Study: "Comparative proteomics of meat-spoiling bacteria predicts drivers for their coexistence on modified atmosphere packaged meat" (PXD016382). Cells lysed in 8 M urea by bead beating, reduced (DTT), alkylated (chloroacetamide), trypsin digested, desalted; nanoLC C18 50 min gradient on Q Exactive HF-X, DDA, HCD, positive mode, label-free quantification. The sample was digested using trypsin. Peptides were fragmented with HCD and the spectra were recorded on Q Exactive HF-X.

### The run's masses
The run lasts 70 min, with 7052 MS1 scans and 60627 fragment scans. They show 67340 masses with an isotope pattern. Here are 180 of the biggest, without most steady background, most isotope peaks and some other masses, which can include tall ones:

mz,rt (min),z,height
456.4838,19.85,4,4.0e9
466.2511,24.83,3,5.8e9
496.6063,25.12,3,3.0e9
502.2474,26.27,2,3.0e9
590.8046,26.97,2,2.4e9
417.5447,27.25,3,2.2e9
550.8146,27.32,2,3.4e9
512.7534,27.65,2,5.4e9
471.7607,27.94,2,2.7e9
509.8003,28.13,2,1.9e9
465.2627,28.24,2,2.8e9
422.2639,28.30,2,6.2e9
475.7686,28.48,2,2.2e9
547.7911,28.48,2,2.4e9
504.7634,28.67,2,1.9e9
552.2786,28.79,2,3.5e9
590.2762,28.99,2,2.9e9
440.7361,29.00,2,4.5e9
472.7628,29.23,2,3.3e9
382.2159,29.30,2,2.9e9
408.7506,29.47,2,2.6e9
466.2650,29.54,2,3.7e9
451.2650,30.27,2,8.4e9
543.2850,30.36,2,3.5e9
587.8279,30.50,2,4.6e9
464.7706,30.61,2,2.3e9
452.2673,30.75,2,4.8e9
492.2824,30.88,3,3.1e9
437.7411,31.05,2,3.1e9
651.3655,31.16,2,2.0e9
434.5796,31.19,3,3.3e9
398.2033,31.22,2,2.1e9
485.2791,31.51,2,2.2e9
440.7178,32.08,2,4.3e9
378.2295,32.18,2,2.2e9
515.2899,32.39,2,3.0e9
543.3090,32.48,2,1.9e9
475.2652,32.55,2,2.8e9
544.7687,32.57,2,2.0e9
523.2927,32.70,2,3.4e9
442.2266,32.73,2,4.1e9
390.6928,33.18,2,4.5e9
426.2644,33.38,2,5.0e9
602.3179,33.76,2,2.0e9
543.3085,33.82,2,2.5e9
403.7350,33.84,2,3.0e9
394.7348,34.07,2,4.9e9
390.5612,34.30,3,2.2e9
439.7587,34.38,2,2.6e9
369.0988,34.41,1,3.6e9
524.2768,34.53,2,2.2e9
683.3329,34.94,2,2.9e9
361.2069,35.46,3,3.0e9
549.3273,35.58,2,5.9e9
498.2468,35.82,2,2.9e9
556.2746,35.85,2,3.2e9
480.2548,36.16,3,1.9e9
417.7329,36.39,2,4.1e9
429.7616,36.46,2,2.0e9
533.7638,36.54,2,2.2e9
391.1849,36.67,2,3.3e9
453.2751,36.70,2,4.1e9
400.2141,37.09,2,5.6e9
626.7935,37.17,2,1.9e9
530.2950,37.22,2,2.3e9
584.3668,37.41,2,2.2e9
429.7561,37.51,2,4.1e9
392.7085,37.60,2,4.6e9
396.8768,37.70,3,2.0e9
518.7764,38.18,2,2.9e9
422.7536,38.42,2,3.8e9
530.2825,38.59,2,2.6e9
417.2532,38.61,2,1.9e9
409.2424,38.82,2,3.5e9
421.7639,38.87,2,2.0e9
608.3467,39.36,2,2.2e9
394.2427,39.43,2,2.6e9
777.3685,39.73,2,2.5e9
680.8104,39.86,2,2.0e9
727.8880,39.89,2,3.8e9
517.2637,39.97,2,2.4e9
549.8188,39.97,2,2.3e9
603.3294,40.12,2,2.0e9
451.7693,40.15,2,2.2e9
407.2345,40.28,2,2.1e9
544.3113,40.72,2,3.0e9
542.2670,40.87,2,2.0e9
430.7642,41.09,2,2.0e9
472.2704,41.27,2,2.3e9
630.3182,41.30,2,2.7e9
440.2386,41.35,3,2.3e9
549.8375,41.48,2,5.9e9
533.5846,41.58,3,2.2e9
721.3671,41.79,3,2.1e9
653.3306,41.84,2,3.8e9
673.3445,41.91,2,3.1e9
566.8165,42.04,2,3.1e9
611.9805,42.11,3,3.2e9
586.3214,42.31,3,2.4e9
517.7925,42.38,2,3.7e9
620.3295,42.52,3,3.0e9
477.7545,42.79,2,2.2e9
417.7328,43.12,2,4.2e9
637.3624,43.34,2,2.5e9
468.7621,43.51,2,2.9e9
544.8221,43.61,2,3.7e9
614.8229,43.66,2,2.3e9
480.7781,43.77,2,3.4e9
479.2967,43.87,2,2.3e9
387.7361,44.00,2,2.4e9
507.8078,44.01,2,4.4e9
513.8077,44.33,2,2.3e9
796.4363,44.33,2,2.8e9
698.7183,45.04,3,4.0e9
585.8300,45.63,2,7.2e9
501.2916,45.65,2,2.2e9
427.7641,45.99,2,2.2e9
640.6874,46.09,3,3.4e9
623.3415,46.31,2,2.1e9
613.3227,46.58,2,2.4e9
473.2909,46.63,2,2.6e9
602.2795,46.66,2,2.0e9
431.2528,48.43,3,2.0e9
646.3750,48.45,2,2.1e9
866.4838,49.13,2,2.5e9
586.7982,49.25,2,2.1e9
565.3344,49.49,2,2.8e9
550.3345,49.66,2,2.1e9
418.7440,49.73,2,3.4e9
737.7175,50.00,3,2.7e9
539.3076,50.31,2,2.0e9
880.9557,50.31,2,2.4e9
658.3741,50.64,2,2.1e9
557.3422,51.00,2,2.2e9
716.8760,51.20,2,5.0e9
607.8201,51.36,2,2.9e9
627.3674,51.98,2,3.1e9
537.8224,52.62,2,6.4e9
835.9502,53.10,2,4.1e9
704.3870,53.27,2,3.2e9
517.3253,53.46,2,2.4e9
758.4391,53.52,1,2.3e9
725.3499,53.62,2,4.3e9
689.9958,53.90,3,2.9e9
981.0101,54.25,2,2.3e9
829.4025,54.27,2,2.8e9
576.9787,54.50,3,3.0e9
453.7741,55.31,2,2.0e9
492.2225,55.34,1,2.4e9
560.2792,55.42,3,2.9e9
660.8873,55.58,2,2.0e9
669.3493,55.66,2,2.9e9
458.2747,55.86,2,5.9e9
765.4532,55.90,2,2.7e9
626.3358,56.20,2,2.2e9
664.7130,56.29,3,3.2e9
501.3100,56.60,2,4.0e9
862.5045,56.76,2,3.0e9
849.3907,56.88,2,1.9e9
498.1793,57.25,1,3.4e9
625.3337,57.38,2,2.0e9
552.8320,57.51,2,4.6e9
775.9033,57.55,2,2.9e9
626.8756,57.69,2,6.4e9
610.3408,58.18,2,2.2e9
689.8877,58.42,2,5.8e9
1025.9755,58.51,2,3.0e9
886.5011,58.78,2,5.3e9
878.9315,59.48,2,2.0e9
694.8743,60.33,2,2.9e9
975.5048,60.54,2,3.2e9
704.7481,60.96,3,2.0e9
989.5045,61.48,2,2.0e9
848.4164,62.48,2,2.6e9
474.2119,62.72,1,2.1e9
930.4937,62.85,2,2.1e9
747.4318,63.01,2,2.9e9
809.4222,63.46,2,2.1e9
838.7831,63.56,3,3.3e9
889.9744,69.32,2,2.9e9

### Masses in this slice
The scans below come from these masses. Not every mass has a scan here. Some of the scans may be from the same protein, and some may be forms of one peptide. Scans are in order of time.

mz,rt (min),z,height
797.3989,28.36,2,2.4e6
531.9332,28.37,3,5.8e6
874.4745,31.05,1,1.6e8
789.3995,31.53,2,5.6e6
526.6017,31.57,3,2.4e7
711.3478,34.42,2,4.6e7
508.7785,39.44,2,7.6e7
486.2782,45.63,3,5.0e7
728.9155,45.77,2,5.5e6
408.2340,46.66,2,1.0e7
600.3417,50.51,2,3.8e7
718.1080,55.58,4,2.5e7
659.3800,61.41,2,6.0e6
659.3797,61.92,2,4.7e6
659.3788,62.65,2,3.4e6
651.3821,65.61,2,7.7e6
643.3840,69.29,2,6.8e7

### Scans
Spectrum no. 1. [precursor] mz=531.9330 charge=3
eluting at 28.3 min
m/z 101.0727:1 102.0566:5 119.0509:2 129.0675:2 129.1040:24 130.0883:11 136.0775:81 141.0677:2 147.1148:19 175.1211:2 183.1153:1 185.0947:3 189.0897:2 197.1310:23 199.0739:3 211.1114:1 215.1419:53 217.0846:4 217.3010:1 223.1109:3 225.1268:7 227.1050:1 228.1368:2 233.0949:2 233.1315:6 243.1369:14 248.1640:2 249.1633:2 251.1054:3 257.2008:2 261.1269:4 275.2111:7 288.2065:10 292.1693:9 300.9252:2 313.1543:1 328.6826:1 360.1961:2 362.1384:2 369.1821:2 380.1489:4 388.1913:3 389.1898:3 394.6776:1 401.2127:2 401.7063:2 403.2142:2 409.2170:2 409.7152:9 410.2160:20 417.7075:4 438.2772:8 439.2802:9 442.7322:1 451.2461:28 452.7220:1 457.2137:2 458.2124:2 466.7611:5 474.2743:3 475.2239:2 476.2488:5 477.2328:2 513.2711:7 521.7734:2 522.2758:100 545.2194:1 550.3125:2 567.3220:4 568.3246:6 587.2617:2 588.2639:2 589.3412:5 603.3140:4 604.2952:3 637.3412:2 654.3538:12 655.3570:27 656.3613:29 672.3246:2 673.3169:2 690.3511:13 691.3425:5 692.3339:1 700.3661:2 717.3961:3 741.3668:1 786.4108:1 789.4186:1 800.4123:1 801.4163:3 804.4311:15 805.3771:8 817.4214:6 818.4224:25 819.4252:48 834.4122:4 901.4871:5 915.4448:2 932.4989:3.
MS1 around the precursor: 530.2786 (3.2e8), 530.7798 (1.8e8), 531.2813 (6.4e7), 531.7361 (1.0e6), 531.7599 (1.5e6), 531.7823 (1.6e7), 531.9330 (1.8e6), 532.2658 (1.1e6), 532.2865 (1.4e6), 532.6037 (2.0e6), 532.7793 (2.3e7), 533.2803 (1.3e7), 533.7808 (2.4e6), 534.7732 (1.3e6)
Interpretation: RVM[Oxidation]SNSNVSEADIR
Confidence in the match: 0.90
Interpreted peaks: {"E immonium": 102.06, "y1+": 175.12, "y2+": 288.21, "b7-NH3++": 394.68, "b3+": 403.21, "b8++": 452.72, "y4+": 474.27, "b5-NH3+": 587.26, "y5+": 603.31, "b5+": 604.30, "b6-H2O+": 673.32, "y6+": 690.35, "y7+": 789.42, "b7+": 805.38}
Probably mixed in: YPSQLSGGQK (2+), giving y1+ 147.11, b2+ 261.13, y5+ 476.25, y6+ 589.34, y7+ 717.40, y8+ 804.43, y9+ 901.49

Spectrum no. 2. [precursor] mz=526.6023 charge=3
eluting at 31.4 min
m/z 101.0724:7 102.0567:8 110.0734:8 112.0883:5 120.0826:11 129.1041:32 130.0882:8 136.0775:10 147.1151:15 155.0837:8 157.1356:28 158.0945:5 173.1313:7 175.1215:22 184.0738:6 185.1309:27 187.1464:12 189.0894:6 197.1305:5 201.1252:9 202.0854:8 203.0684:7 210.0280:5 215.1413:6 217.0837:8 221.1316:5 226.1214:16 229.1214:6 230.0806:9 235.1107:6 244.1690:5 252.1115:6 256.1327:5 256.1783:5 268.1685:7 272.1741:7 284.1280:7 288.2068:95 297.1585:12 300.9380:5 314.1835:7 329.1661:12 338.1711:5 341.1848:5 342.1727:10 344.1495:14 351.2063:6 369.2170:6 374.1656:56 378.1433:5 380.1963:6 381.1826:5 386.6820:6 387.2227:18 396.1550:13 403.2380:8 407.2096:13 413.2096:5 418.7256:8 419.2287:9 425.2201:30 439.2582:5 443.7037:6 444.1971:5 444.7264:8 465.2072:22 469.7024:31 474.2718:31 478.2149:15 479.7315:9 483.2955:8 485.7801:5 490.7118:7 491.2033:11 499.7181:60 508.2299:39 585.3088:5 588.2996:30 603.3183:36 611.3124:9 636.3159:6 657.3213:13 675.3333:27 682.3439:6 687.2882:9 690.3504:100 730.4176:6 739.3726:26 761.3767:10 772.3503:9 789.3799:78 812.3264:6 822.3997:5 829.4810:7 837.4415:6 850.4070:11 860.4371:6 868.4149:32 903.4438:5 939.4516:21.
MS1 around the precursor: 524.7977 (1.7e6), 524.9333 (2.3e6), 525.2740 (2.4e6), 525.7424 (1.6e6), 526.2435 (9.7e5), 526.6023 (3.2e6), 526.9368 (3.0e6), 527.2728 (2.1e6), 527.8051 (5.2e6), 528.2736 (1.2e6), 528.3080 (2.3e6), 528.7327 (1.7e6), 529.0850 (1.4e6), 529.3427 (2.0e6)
Compared with scan 1, this peptide measures about 15.99 Da lighter. Shared peaks include that scan's y1+, y2+, y4+, y5+ and y6+. Moved by the same mass, divided by the ion's charge: that scan's b3+ to 387.22, b5+ to 588.30, b7+ to 789.38, b8++ to 444.73.
Interpretation: RVMSNSNVSEADIR
Confidence in the match: 0.99
Interpreted peaks: {"E immonium": 102.06, "R-NH3 immonium": 112.09, "b2-NH3++": 120.08, "y1-NH3+": 158.09, "y1+": 175.12, "b4-NH3++": 229.12, "b2+": 256.18, "y2+": 288.21, "b6-H2O++": 329.17, "b6++": 338.17, "b3-H2O+": 369.22, "b7-NH3++": 386.68, "b3+": 387.22, "y3+": 403.24, "b8++": 444.73, "y4+": 474.27, "b9-NH3++": 479.73, "y5-H2O+": 585.31, "b5+": 588.30, "y5+": 603.32, "b6-H2O+": 657.32, "b6+": 675.33, "y6+": 690.35, "b7-NH3+": 772.35, "b7+": 789.38}

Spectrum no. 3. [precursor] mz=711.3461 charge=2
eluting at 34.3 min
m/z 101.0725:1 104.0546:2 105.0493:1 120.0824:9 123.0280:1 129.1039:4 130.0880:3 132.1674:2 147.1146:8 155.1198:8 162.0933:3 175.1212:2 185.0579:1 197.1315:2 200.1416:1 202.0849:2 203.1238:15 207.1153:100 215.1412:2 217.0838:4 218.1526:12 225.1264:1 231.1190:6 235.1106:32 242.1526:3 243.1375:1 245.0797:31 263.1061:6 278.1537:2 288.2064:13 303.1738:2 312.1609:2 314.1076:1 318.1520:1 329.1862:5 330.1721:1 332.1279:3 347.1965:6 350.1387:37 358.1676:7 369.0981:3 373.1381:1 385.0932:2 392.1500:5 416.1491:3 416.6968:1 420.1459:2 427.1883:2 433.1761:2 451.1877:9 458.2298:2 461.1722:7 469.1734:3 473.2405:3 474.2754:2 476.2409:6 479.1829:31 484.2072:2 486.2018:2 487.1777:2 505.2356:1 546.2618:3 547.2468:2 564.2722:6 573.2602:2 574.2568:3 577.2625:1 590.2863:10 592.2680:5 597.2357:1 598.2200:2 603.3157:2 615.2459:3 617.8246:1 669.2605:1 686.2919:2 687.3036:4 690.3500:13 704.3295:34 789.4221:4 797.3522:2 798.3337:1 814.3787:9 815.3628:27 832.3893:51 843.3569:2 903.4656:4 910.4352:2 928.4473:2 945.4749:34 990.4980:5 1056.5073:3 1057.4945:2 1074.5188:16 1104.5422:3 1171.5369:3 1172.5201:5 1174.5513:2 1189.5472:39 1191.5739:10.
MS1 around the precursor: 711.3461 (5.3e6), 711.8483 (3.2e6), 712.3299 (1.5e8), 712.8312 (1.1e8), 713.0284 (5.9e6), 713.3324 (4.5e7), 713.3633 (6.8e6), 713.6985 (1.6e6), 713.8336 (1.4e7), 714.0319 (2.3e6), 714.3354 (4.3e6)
Compared with scan 2, the neutral mass is about 156.11 Da lighter. Shared peaks include that scan's y1+, y2+, y4+, y5+ and y6+. Moved by the same mass: scan 2's b3+ to 231.12 (b2+ here).
Interpretation: VMSNSNVSEADIR
Confidence in the match: 0.90
Interpreted peaks: {"M immonium": 104.05, "y1+": 175.12, "a2+": 203.12, "b2+": 231.12, "y2+": 288.21, "b3+": 318.15, "y4+": 474.28, "y5+": 603.32, "y6+": 690.35, "y7+": 789.42, "y8+": 903.47, "y9+": 990.50, "y10+": 1104.54, "y11-NH3+": 1174.55, "y11+": 1191.57}
Probably mixed in: SFDEIQNNEEAK (2+), giving y1+ 147.11, y2+ 218.15, b2+ 235.11, y3+ 347.20, b3+ 350.14, y4+ 476.24, b4+ 479.18, y5+ 590.29, b5+ 592.27, y6+ 704.33, y7+ 832.39, y8+ 945.47, y9+ 1074.52, y10+ 1189.55

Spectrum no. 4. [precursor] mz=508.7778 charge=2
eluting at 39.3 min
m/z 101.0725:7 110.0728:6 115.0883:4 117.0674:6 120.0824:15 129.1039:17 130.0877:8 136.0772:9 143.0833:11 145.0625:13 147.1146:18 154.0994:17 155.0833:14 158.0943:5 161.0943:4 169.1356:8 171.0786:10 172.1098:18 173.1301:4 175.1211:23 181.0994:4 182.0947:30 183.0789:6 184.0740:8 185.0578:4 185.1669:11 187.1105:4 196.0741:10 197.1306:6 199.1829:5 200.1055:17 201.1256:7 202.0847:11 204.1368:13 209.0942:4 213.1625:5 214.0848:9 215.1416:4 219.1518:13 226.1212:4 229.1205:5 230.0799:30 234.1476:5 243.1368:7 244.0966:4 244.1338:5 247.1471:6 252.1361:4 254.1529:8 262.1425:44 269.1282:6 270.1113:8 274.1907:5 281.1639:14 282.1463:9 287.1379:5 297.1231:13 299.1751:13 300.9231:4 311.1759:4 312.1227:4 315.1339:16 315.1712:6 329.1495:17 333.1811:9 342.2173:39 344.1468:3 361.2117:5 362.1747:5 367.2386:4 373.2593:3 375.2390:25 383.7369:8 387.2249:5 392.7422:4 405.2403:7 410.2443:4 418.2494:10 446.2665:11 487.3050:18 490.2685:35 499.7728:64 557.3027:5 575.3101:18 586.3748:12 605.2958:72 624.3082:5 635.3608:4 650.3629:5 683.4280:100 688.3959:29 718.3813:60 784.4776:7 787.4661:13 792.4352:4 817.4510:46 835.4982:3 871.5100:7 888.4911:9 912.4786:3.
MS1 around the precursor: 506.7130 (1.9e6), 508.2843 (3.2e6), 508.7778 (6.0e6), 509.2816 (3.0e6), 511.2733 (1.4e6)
Interpretation: QAVIDDLSR
Confidence in the match: 0.99
Interpreted peaks: {"a1+": 101.07, "y1-NH3+": 158.09, "a2+": 172.11, "y1+": 175.12, "b2-H2O+": 182.09, "b2-NH3+": 183.08, "b2+": 200.11, "b3-H2O+": 281.16, "b3-NH3+": 282.15, "b3+": 299.18, "internal IDD": 344.15, "y3+": 375.24, "y4+": 490.27, "parent-H2O++": 499.77, "y5+": 605.30, "b6-H2O+": 624.31, "y6+": 718.38, "y7+": 817.45, "y8+": 888.49}

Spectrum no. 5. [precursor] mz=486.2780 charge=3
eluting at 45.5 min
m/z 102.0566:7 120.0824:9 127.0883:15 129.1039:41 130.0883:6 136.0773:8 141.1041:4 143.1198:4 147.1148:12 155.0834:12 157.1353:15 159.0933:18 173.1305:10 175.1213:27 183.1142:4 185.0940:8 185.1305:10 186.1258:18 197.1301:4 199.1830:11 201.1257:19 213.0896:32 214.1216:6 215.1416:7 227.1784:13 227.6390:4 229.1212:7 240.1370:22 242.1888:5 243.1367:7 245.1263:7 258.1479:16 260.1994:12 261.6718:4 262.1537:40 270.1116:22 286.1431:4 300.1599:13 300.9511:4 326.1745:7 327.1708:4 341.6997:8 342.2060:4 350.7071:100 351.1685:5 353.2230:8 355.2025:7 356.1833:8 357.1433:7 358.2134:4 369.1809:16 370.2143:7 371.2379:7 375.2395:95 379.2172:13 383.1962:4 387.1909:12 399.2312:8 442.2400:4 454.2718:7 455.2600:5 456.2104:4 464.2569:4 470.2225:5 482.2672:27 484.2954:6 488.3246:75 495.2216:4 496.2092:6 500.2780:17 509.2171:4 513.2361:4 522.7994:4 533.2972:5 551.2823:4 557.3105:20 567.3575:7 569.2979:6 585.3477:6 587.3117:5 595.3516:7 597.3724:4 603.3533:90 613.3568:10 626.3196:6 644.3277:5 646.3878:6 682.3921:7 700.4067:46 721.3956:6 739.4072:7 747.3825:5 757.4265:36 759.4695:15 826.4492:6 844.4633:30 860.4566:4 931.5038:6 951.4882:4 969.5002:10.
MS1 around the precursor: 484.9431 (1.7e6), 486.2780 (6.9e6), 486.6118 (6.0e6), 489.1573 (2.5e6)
Interpretation: EKEILSGPDILSR
Confidence in the match: 0.99
Interpreted peaks: {"a1+": 102.06, "internal GP-CO": 127.09, "internal GP": 155.08, "internal LS-CO": 173.13, "y1+": 175.12, "internal LS-H2O": 183.11, "b3-H2O++": 185.09, "internal IL-CO": 199.18, "internal LS": 201.13, "internal PD": 213.09, "internal EI-CO": 215.14, "internal IL": 227.18, "internal DI": 229.12, "b2-H2O+": 240.14, "internal EI": 243.14, "y2-NH3+": 245.13, "b2+": 258.15, "y2+": 262.15, "internal GPD": 270.11, "internal PDI": 326.17, "y6-H2O++": 341.70, "internal DIL": 342.21, "y6++": 350.71, "internal LSGP": 355.20, "internal SGPD": 357.14, "y3-NH3+": 358.21, "b3-H2O+": 369.18, "y7-H2O++": 370.21, "y3+": 375.24, "y7++": 379.22, "internal GPDI": 383.20, "b3+": 387.19, "b4-H2O+": 482.27, "y4+": 488.32, "b4+": 500.28, "y5-H2O+": 585.35, "b5-H2O+": 595.35, "y5+": 603.35, "b5+": 613.36, "y6-H2O+": 682.39, "y6+": 700.41, "b7-H2O+": 739.41, "y7+": 757.43, "y8-H2O+": 826.45, "y8+": 844.46, "b9-H2O+": 951.49, "b9+": 969.50}

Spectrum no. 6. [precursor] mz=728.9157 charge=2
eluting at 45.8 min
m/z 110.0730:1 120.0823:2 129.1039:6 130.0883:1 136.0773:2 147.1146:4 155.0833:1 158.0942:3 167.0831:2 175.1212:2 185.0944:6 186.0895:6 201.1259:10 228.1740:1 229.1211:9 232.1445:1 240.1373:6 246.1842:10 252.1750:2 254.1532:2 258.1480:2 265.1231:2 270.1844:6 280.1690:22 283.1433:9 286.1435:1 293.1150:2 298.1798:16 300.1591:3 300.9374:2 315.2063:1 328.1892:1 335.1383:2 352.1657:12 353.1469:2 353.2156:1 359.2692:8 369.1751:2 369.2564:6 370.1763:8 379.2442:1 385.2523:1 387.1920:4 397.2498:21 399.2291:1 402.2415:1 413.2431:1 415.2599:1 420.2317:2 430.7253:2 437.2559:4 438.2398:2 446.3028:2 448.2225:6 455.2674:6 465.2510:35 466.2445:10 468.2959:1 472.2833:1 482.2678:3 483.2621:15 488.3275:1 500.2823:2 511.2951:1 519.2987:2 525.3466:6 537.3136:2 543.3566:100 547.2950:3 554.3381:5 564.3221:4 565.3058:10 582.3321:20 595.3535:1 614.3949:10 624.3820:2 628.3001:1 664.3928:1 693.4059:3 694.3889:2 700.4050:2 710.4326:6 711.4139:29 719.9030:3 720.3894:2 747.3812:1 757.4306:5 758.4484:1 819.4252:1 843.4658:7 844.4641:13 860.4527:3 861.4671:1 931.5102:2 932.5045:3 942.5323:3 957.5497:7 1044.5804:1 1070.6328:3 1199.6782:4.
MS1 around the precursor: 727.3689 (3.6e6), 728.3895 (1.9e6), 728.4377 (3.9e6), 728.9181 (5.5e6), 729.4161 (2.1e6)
The same neutral mass as scan 5, in a different charge state and at about the same time. The peaks in common include that scan's b2+, b3+, b4+, y1+, y4+, y6+, y7+ and y8+.
Interpretation: EKEILSGPDILSR
Confidence in the match: 0.90
Interpreted peaks: {"y1-NH3+": 158.09, "y1+": 175.12, "b2-H2O+": 240.14, "b2+": 258.15, "b3+": 387.19, "a4+": 472.28, "b4-H2O+": 482.27, "y4+": 488.33, "b4+": 500.28, "b5-H2O+": 595.35, "y12++": 664.39, "y6+": 700.41, "parent-H2O++": 719.90, "y7+": 757.43, "y8+": 844.46, "y9+": 957.55, "y10+": 1070.63, "y11+": 1199.68}

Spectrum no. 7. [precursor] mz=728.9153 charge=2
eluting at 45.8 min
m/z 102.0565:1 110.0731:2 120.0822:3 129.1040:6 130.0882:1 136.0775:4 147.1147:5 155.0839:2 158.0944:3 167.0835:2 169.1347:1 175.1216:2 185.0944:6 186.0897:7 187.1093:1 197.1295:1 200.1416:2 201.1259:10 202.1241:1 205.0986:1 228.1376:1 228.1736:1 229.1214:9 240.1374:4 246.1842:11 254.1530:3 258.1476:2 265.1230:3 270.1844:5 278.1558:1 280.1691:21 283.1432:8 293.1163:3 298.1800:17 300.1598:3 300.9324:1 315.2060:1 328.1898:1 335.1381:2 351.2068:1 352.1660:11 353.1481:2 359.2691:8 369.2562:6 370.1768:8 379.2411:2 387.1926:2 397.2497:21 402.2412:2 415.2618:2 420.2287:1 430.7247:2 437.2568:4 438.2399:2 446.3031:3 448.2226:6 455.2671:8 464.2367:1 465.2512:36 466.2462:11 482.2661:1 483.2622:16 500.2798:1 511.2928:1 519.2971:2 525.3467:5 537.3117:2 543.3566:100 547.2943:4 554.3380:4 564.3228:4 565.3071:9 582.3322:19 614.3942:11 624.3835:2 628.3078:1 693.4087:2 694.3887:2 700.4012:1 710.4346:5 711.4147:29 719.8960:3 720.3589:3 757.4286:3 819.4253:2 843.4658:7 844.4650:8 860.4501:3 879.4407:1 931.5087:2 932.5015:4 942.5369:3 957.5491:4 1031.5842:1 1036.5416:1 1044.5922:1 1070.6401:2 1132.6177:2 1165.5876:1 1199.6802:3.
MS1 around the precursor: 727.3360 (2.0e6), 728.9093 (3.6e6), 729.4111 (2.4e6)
Same precursor as scan 6 and at about the same time. Recurring here: that scan's b3+, b4+, y1+, y7+, y8+, y9+, y10+ and y11+.
Interpretation: EKEILSGPDILSR
Confidence in the match: 0.90
Interpreted peaks: {"a1+": 102.06, "y1-NH3+": 158.09, "y1+": 175.12, "b2-H2O+": 240.14, "b2+": 258.15, "b3+": 387.19, "b4-H2O+": 482.27, "b4+": 500.28, "b6+": 700.40, "y7+": 757.43, "y8+": 844.47, "y9+": 957.55, "y10+": 1070.64, "y11+": 1199.68}
Probably mixed in: GPVATVLVQQGTMR (2+), giving b2+ 155.08, b3+ 254.15, y4+ 464.24, y6+ 720.36, y7+ 819.43, y9+ 1031.58

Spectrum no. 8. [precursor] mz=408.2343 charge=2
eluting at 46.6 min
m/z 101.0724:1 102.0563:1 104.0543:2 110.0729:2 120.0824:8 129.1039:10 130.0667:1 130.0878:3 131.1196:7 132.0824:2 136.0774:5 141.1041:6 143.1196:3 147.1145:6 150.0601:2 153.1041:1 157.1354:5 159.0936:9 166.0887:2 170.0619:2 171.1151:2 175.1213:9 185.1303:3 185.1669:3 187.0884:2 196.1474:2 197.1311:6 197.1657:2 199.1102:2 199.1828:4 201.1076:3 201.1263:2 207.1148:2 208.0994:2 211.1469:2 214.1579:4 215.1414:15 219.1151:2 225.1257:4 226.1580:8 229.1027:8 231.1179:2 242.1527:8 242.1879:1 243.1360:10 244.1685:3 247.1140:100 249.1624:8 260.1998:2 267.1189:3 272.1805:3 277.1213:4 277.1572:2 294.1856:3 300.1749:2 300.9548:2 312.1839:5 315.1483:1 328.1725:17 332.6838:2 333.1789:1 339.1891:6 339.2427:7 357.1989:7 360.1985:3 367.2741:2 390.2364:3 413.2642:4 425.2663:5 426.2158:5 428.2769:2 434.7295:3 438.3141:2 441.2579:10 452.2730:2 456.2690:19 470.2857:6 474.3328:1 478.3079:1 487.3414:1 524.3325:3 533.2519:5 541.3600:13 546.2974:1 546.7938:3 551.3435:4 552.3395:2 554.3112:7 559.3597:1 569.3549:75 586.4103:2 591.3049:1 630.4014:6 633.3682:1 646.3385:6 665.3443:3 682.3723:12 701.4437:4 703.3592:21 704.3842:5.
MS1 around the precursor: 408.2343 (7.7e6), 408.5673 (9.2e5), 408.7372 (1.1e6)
Interpretation: KPMVLPM
Confidence in the match: 0.90
Interpreted peaks: {"M immonium": 104.05, "y1+": 150.06, "b2+": 226.16, "y2-H2O+": 229.10, "y2+": 247.11, "internal PMV": 328.17, "b3-H2O+": 339.19, "b3+": 357.20, "y3+": 360.20, "a4+": 428.28, "y4-H2O+": 441.26, "b4+": 456.27, "a5+": 541.36, "b5-H2O+": 551.34, "b5+": 569.35}

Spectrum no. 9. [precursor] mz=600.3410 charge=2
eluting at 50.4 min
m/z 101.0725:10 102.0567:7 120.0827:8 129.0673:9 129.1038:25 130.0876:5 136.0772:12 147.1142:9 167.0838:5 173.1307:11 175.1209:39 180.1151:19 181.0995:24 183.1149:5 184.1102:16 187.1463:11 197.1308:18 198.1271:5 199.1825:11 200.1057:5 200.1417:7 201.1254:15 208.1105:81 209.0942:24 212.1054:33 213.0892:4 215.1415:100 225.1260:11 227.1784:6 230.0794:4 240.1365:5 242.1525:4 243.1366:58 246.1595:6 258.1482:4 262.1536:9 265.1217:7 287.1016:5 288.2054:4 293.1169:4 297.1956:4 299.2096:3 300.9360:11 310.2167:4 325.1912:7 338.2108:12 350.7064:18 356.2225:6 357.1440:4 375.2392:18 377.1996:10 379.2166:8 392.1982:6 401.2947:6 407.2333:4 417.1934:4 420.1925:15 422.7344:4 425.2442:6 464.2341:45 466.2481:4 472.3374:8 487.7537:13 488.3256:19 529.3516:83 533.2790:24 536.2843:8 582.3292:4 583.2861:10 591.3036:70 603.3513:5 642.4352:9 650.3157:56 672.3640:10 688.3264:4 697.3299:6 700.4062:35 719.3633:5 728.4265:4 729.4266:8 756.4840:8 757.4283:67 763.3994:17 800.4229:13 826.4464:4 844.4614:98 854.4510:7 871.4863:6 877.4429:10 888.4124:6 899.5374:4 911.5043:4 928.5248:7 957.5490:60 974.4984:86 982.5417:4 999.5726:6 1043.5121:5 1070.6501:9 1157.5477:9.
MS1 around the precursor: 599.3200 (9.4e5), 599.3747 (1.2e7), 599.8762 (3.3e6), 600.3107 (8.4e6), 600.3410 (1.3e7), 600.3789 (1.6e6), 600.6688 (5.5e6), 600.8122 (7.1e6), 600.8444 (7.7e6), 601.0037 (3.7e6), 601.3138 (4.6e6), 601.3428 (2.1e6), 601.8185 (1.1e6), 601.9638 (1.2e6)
Against scan 5, this peptide measures about 257.14 Da lighter. Recurring here: scan 5's y3+, y4+, y5+, y6+, y6++, y7+, y7++ and y8+. Shifted by that mass: that scan's b4+ to 243.14 (b2+ here).
Interpretation: EILSGPDILSR
Confidence in the match: 0.99
Interpreted peaks: {"a1+": 102.06, "y1+": 175.12, "a2+": 215.14, "b2-H2O+": 225.13, "internal LSG-H2O": 240.14, "b2+": 243.14, "internal LSG": 258.15, "y2+": 262.15, "b3-H2O+": 338.21, "y6++": 350.71, "b3+": 356.22, "internal SGPD": 357.14, "y3+": 375.24, "y7++": 379.22, "y8++": 422.73, "b4-H2O+": 425.24, "y4+": 488.33, "y5+": 603.35, "y6+": 700.41, "y7+": 757.43, "y8-H2O+": 826.45, "y8+": 844.46, "y9+": 957.55}

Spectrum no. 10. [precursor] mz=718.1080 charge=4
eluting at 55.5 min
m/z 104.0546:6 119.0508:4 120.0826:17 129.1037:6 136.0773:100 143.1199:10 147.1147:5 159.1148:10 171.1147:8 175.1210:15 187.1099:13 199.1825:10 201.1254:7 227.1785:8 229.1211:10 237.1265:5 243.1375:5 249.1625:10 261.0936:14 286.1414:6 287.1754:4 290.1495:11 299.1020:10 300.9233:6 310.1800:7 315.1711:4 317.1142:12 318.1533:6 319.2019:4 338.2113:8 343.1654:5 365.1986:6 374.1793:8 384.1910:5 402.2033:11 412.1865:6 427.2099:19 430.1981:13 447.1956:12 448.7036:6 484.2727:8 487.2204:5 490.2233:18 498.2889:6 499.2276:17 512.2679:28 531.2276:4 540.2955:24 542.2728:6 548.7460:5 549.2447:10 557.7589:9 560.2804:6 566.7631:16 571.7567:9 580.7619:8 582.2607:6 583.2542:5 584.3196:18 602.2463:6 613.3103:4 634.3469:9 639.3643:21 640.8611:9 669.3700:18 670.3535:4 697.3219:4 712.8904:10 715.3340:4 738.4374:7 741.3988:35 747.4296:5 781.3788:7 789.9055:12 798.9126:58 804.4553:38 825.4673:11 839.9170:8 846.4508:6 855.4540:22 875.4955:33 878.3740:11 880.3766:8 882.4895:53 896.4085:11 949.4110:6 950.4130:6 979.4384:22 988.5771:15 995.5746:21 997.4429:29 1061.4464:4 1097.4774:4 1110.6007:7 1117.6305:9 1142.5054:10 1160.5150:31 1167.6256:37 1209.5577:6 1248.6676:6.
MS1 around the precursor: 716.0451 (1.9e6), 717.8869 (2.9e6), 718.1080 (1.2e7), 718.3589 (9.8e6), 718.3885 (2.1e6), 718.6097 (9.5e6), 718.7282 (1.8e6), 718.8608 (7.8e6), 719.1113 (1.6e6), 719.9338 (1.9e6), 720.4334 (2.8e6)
Interpretation: VAGHFPGDDTYIDGSGIGDIGSVVLHDR
Confidence in the match: 0.99
Interpreted peaks: {"F immonium": 120.08, "Y immonium": 136.08, "a2+": 143.12, "b2+": 171.11, "y1+": 175.12, "internal ID-CO": 201.13, "internal ID": 229.12, "internal IDG": 286.14, "y2+": 290.15, "internal GSGI": 315.17, "internal DGSG": 317.11, "internal GIGD": 343.17, "b4+": 365.20, "y3+": 427.21, "b9++": 448.70, "a5+": 484.27, "b10-H2O++": 490.22, "y9++": 498.29, "b10++": 499.23, "b5+": 512.27, "y4+": 540.30, "b11-H2O++": 571.76, "b11++": 580.76, "y11++": 584.32, "y5+": 639.36, "y12++": 640.86, "y13++": 669.37, "y14++": 712.89, "y6+": 738.44, "y15++": 741.40, "b8+": 781.38, "y16-H2O++": 789.91, "y16++": 798.91, "y7+": 825.47, "y17-H2O++": 846.45, "y17++": 855.45, "y8+": 882.49, "b9+": 896.41, "b10-H2O+": 979.44, "y9+": 995.57, "b10+": 997.44, "y10+": 1110.60, "b11-H2O+": 1142.51, "b11+": 1160.52, "y11+": 1167.63}
Probably mixed in: SVMELAGITDVTAK (2+), giving y1+ 147.11, b2+ 187.11, b3+ 318.15, y3+ 319.20, b4+ 447.20, b5+ 560.28, y6+ 634.35, y7+ 747.43, y8+ 804.46, y9+ 875.50, y10+ 988.58, y11+ 1117.63, y12+ 1248.67

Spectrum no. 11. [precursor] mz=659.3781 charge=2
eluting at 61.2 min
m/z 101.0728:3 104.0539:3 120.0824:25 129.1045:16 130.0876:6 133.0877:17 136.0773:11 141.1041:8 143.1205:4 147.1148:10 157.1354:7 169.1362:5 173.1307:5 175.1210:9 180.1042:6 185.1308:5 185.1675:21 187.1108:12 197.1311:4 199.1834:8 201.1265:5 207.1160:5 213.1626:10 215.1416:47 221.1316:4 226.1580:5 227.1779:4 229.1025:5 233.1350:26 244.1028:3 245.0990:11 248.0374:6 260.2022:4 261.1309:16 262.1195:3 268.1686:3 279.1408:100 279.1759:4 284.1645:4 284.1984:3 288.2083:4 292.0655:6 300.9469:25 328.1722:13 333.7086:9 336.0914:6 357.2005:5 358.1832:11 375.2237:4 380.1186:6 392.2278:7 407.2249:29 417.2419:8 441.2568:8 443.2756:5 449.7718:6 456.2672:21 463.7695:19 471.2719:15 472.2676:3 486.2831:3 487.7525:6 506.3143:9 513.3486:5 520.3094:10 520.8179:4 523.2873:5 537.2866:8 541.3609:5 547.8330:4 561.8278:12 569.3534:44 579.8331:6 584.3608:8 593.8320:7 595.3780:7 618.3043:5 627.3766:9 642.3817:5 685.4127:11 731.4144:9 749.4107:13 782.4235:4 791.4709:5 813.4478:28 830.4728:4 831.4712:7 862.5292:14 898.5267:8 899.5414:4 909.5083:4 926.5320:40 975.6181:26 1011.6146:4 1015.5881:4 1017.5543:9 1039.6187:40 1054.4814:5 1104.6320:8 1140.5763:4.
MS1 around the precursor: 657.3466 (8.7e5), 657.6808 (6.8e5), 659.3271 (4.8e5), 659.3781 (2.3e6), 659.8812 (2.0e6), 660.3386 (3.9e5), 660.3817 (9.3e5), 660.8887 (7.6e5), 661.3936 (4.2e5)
Compared with scan 8, the neutral mass is about 502.29 Da heavier. Shared peaks include scan 8's b2+, b3+, b4+ and b5+. Shifted by that mass: that scan's y2+ to 749.41 (y6+ here).
Interpretation: KPMVLPM[Oxidation]LIM[Oxidation]I
Confidence in the match: 0.99
Interpreted peaks: {"M immonium": 104.05, "y2-CH4SO+": 215.14, "b2+": 226.16, "y2-H2O+": 261.13, "y2+": 279.14, "internal PMV": 328.17, "b6++": 333.71, "b3+": 357.20, "internal LPM[Oxidation]": 358.18, "y3+": 392.23, "b7++": 407.22, "internal PMVL": 441.26, "b4+": 456.27, "b8++": 463.77, "internal LPM[Oxidation]L": 471.27, "b9++": 520.31, "a5+": 541.36, "b5+": 569.35, "b10++": 593.83, "internal PM[Oxidation]LIM[Oxidation]": 618.30, "parent-CH4SO++": 627.38, "y6+": 749.41, "b7+": 813.45, "b8-CH4SO+": 862.53, "b8-NH3+": 909.51, "b8+": 926.53, "b9-CH4SO+": 975.62, "b9+": 1039.62}

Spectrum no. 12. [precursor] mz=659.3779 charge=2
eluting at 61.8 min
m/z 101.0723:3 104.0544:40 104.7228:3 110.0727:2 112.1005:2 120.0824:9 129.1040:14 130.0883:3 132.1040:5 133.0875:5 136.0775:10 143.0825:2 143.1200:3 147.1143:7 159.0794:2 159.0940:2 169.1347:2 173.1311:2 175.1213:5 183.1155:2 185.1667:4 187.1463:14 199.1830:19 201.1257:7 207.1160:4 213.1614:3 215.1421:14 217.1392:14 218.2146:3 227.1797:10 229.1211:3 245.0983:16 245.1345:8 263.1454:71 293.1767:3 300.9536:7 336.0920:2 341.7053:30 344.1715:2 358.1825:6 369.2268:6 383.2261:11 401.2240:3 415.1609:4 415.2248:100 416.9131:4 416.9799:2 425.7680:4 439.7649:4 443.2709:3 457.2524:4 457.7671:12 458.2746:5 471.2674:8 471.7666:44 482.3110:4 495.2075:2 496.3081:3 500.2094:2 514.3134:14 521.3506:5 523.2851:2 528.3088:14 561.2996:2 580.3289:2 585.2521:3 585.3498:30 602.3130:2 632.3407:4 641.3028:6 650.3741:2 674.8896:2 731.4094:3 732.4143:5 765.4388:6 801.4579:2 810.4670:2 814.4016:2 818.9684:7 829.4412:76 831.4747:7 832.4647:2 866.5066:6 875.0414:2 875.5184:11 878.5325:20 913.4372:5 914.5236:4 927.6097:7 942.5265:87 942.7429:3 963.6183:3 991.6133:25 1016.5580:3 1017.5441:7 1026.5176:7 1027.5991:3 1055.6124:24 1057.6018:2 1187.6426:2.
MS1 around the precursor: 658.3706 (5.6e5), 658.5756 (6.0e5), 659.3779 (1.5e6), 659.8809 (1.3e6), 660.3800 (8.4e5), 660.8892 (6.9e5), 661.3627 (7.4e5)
Interpretation: KPM[Oxidation]VLPM[Oxidation]LIMI
Confidence in the match: 0.95
Interpreted peaks: {"M immonium": 104.05, "y1+": 132.10, "internal VL-CO": 185.17, "internal LI-CO": 199.18, "internal VL": 213.16, "internal LI": 227.18, "internal PM[Oxidation]": 245.10, "y2-H2O+": 245.13, "y2+": 263.15, "b5++": 293.18, "b6++": 341.71, "internal LPM[Oxidation]": 358.18, "b7++": 415.22, "internal PM[Oxidation]VL": 457.25, "internal LPM[Oxidation]L": 471.27, "b8++": 471.77, "b5-CH4SO+": 521.35, "b9++": 528.31, "b5+": 585.35, "internal PM[Oxidation]LIM": 602.31, "parent-H2O++": 650.37, "b7-CH4SO+": 765.44, "b7+": 829.44, "b8-CH4SO+": 878.53, "b8+": 942.53, "b9-CH4SO+": 991.61, "b9+": 1055.61}

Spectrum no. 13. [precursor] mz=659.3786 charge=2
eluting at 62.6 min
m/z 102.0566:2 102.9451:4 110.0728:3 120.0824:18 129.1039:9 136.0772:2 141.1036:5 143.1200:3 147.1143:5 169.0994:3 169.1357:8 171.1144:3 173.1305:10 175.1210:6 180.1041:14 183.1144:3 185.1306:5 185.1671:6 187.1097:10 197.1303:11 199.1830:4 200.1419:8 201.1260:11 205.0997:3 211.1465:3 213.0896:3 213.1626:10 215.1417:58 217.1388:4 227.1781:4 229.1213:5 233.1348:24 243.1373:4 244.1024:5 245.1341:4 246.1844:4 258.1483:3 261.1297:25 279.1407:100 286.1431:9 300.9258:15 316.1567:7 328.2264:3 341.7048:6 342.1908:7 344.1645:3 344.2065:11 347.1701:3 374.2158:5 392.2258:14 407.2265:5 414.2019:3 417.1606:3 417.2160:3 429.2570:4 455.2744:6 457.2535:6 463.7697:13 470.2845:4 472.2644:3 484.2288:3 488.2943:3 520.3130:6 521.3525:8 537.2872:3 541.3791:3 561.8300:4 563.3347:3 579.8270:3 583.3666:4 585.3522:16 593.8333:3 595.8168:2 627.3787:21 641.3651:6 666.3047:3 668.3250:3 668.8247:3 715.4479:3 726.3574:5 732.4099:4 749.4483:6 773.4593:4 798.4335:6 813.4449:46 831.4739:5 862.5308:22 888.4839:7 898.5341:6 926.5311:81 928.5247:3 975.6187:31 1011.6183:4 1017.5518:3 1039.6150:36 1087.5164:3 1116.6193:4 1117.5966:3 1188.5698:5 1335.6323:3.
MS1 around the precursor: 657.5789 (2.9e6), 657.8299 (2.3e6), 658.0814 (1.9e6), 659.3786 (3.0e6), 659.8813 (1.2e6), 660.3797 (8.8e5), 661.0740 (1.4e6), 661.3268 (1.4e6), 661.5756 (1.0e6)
Same precursor as scan 11. A modification may sit on another residue here, which would move the fragments between the two sites. The peaks in common include scan 11's b7++, b8+, b8++, b9+, b9++, b10++, y2+ and y3+.
Interpretation: KPM[Oxidation]VLPMLIM[Oxidation]I
Confidence in the match: 0.99
Interpreted peaks: {"y2-CH4SO+": 215.14, "y2-H2O+": 261.13, "y2+": 279.14, "y3-CH4SO+": 328.23, "b6++": 341.70, "internal LPM": 342.19, "y3-H2O+": 374.22, "y3+": 392.23, "b7++": 407.23, "internal LPML": 455.27, "internal PM[Oxidation]VL": 457.25, "b8++": 463.77, "b4+": 472.26, "b9++": 520.31, "b5-CH4SO+": 521.35, "b5+": 585.35, "b10++": 593.83, "parent-CH4SO++": 627.38, "b7-CH4SO+": 749.45, "b7+": 813.44, "b8-CH4SO+": 862.53, "a8+": 898.53, "b8+": 926.53, "b9-CH4SO+": 975.62, "a9+": 1011.62, "b9+": 1039.62}

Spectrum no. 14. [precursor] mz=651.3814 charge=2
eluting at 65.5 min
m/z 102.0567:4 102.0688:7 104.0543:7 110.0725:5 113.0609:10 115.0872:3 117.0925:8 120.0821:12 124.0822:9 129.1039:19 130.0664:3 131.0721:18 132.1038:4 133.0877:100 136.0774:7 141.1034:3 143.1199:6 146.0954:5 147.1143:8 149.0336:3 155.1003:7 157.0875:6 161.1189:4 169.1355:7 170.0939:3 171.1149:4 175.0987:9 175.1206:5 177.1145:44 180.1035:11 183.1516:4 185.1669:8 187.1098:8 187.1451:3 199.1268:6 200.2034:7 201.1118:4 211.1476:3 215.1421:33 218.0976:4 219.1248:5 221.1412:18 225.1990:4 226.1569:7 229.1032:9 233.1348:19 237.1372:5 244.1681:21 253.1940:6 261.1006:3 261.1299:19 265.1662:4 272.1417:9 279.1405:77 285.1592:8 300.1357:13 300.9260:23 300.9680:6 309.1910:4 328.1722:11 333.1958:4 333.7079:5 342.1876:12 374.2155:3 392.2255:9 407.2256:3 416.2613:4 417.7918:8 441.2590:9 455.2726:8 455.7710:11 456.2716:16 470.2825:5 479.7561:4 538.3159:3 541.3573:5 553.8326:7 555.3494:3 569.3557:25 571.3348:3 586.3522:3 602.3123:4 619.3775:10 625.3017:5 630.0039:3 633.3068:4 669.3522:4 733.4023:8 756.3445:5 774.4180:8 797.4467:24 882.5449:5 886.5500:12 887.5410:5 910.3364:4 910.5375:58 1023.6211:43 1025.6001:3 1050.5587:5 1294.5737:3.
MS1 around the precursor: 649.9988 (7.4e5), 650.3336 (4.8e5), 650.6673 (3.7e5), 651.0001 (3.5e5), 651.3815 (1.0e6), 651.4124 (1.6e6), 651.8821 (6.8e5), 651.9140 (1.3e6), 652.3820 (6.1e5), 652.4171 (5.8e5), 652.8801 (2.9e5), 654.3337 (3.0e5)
Compared with scan 12, this peptide measures about 15.99 Da lighter. The peaks in common include that scan's y1+. Shifted by that mass, divided by the ion's charge: that scan's b5+ to 569.36, b6++ to 333.71.
Interpretation: KPMVLPMLIM[Oxidation]I
Confidence in the match: 0.99
Interpreted peaks: {"M immonium": 104.05, "y1+": 132.10, "y2-CH4SO+": 215.14, "b2+": 226.16, "y2-H2O+": 261.13, "y2+": 279.14, "internal PMV": 328.17, "b6++": 333.71, "internal LPM": 342.19, "y3-H2O+": 374.22, "y3+": 392.23, "internal PMVL": 441.26, "internal LPML": 455.27, "b8++": 455.77, "b4+": 456.27, "internal PMVLP": 538.32, "a5+": 541.36, "b5+": 569.36, "internal PMLIM[Oxidation]": 602.31, "parent-CH4SO++": 619.38, "internal PMVLPM": 669.35, "y6+": 733.40, "b7+": 797.45, "a8+": 882.54, "b8+": 910.54, "b9+": 1023.62}

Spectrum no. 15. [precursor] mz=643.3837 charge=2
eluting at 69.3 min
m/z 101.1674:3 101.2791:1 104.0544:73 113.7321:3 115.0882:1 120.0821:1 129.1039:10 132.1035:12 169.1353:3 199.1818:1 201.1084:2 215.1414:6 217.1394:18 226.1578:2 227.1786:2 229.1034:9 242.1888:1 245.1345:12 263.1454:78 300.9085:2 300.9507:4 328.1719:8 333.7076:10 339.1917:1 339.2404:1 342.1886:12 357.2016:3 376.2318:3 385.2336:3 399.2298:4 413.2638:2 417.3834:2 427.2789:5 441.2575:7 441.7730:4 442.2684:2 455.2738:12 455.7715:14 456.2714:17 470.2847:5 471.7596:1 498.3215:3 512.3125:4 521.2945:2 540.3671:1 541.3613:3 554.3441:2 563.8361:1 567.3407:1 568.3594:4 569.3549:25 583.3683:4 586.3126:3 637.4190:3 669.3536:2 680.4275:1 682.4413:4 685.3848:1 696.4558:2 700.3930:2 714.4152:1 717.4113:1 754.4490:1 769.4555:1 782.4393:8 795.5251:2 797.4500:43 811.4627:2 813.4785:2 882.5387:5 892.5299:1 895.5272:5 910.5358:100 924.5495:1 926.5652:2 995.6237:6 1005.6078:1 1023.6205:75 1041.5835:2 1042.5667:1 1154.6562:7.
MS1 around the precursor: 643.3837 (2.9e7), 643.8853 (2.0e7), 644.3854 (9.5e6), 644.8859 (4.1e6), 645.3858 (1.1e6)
Compared with scan 14, the neutral mass is about 16.00 Da lighter. Shared peaks include that scan's b4+, b5+, b6++, b7+, b8+, b8++, b9+ and y1+. Moved by the same mass: that scan's y2+ to 263.15, y3+ to 376.23, y6+ to 717.41.
Interpretation: KPMVLPMLIMI
Confidence in the match: 0.99
Interpreted peaks: {"M immonium": 104.05, "y1+": 132.10, "internal LI-CO": 199.18, "internal PM-CO": 201.11, "b2+": 226.16, "internal LI": 227.18, "internal PM": 229.10, "y2-H2O+": 245.13, "y2+": 263.15, "internal PMV": 328.17, "b6++": 333.71, "b3-H2O+": 339.19, "internal LPM": 342.19, "b3+": 357.20, "y3+": 376.23, "b7++": 399.23, "internal PMVL": 441.26, "internal LPML": 455.27, "b8++": 455.77, "b4+": 456.27, "b9++": 512.31, "a5+": 541.36, "b5+": 569.35, "internal PMLIM": 586.31, "internal PMVLPM": 669.35, "y6+": 717.41, "a7+": 769.46, "b7+": 797.45, "a8+": 882.54, "b8-H2O+": 892.53, "b8+": 910.54, "a9+": 995.62, "b9-H2O+": 1005.61, "b9+": 1023.62, "b10+": 1154.66}

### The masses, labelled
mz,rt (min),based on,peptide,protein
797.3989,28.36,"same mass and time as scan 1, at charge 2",RVM[Oxidation]SNSNVSEADIR,rnj
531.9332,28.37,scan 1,RVM[Oxidation]SNSNVSEADIR,rnj
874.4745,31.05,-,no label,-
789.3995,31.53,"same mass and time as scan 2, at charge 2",RVMSNSNVSEADIR,rnj
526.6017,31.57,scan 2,RVMSNSNVSEADIR,rnj
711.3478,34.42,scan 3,VMSNSNVSEADIR,rnj
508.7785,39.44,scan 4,QAVIDDLSR,rnj
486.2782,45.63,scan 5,EKEILSGPDILSR,rnj
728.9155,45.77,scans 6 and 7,EKEILSGPDILSR,rnj
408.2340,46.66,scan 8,KPMVLPM,rnj
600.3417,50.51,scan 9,EILSGPDILSR,rnj
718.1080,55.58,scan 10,VAGHFPGDDTYIDGSGIGDIGSVVLHDR,rnj
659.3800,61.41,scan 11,KPMVLPM[Oxidation]LIM[Oxidation]I,rnj
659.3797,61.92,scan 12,KPM[Oxidation]VLPM[Oxidation]LIMI,rnj
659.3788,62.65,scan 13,KPM[Oxidation]VLPMLIM[Oxidation]I,rnj
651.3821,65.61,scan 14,KPMVLPMLIM[Oxidation]I,rnj
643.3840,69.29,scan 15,KPMVLPMLIMI,rnj

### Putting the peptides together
- Scans 1, 2, 3, 4, 5, 6, 7, 8, 9, 10, 11, 12, 13, 14 and 15: 8 peptides of Ribonuclease J (rnj, A0AB35G180). These scans cover residues 436-463, 482-494, 519-541 and 550-560 of its 560 residues.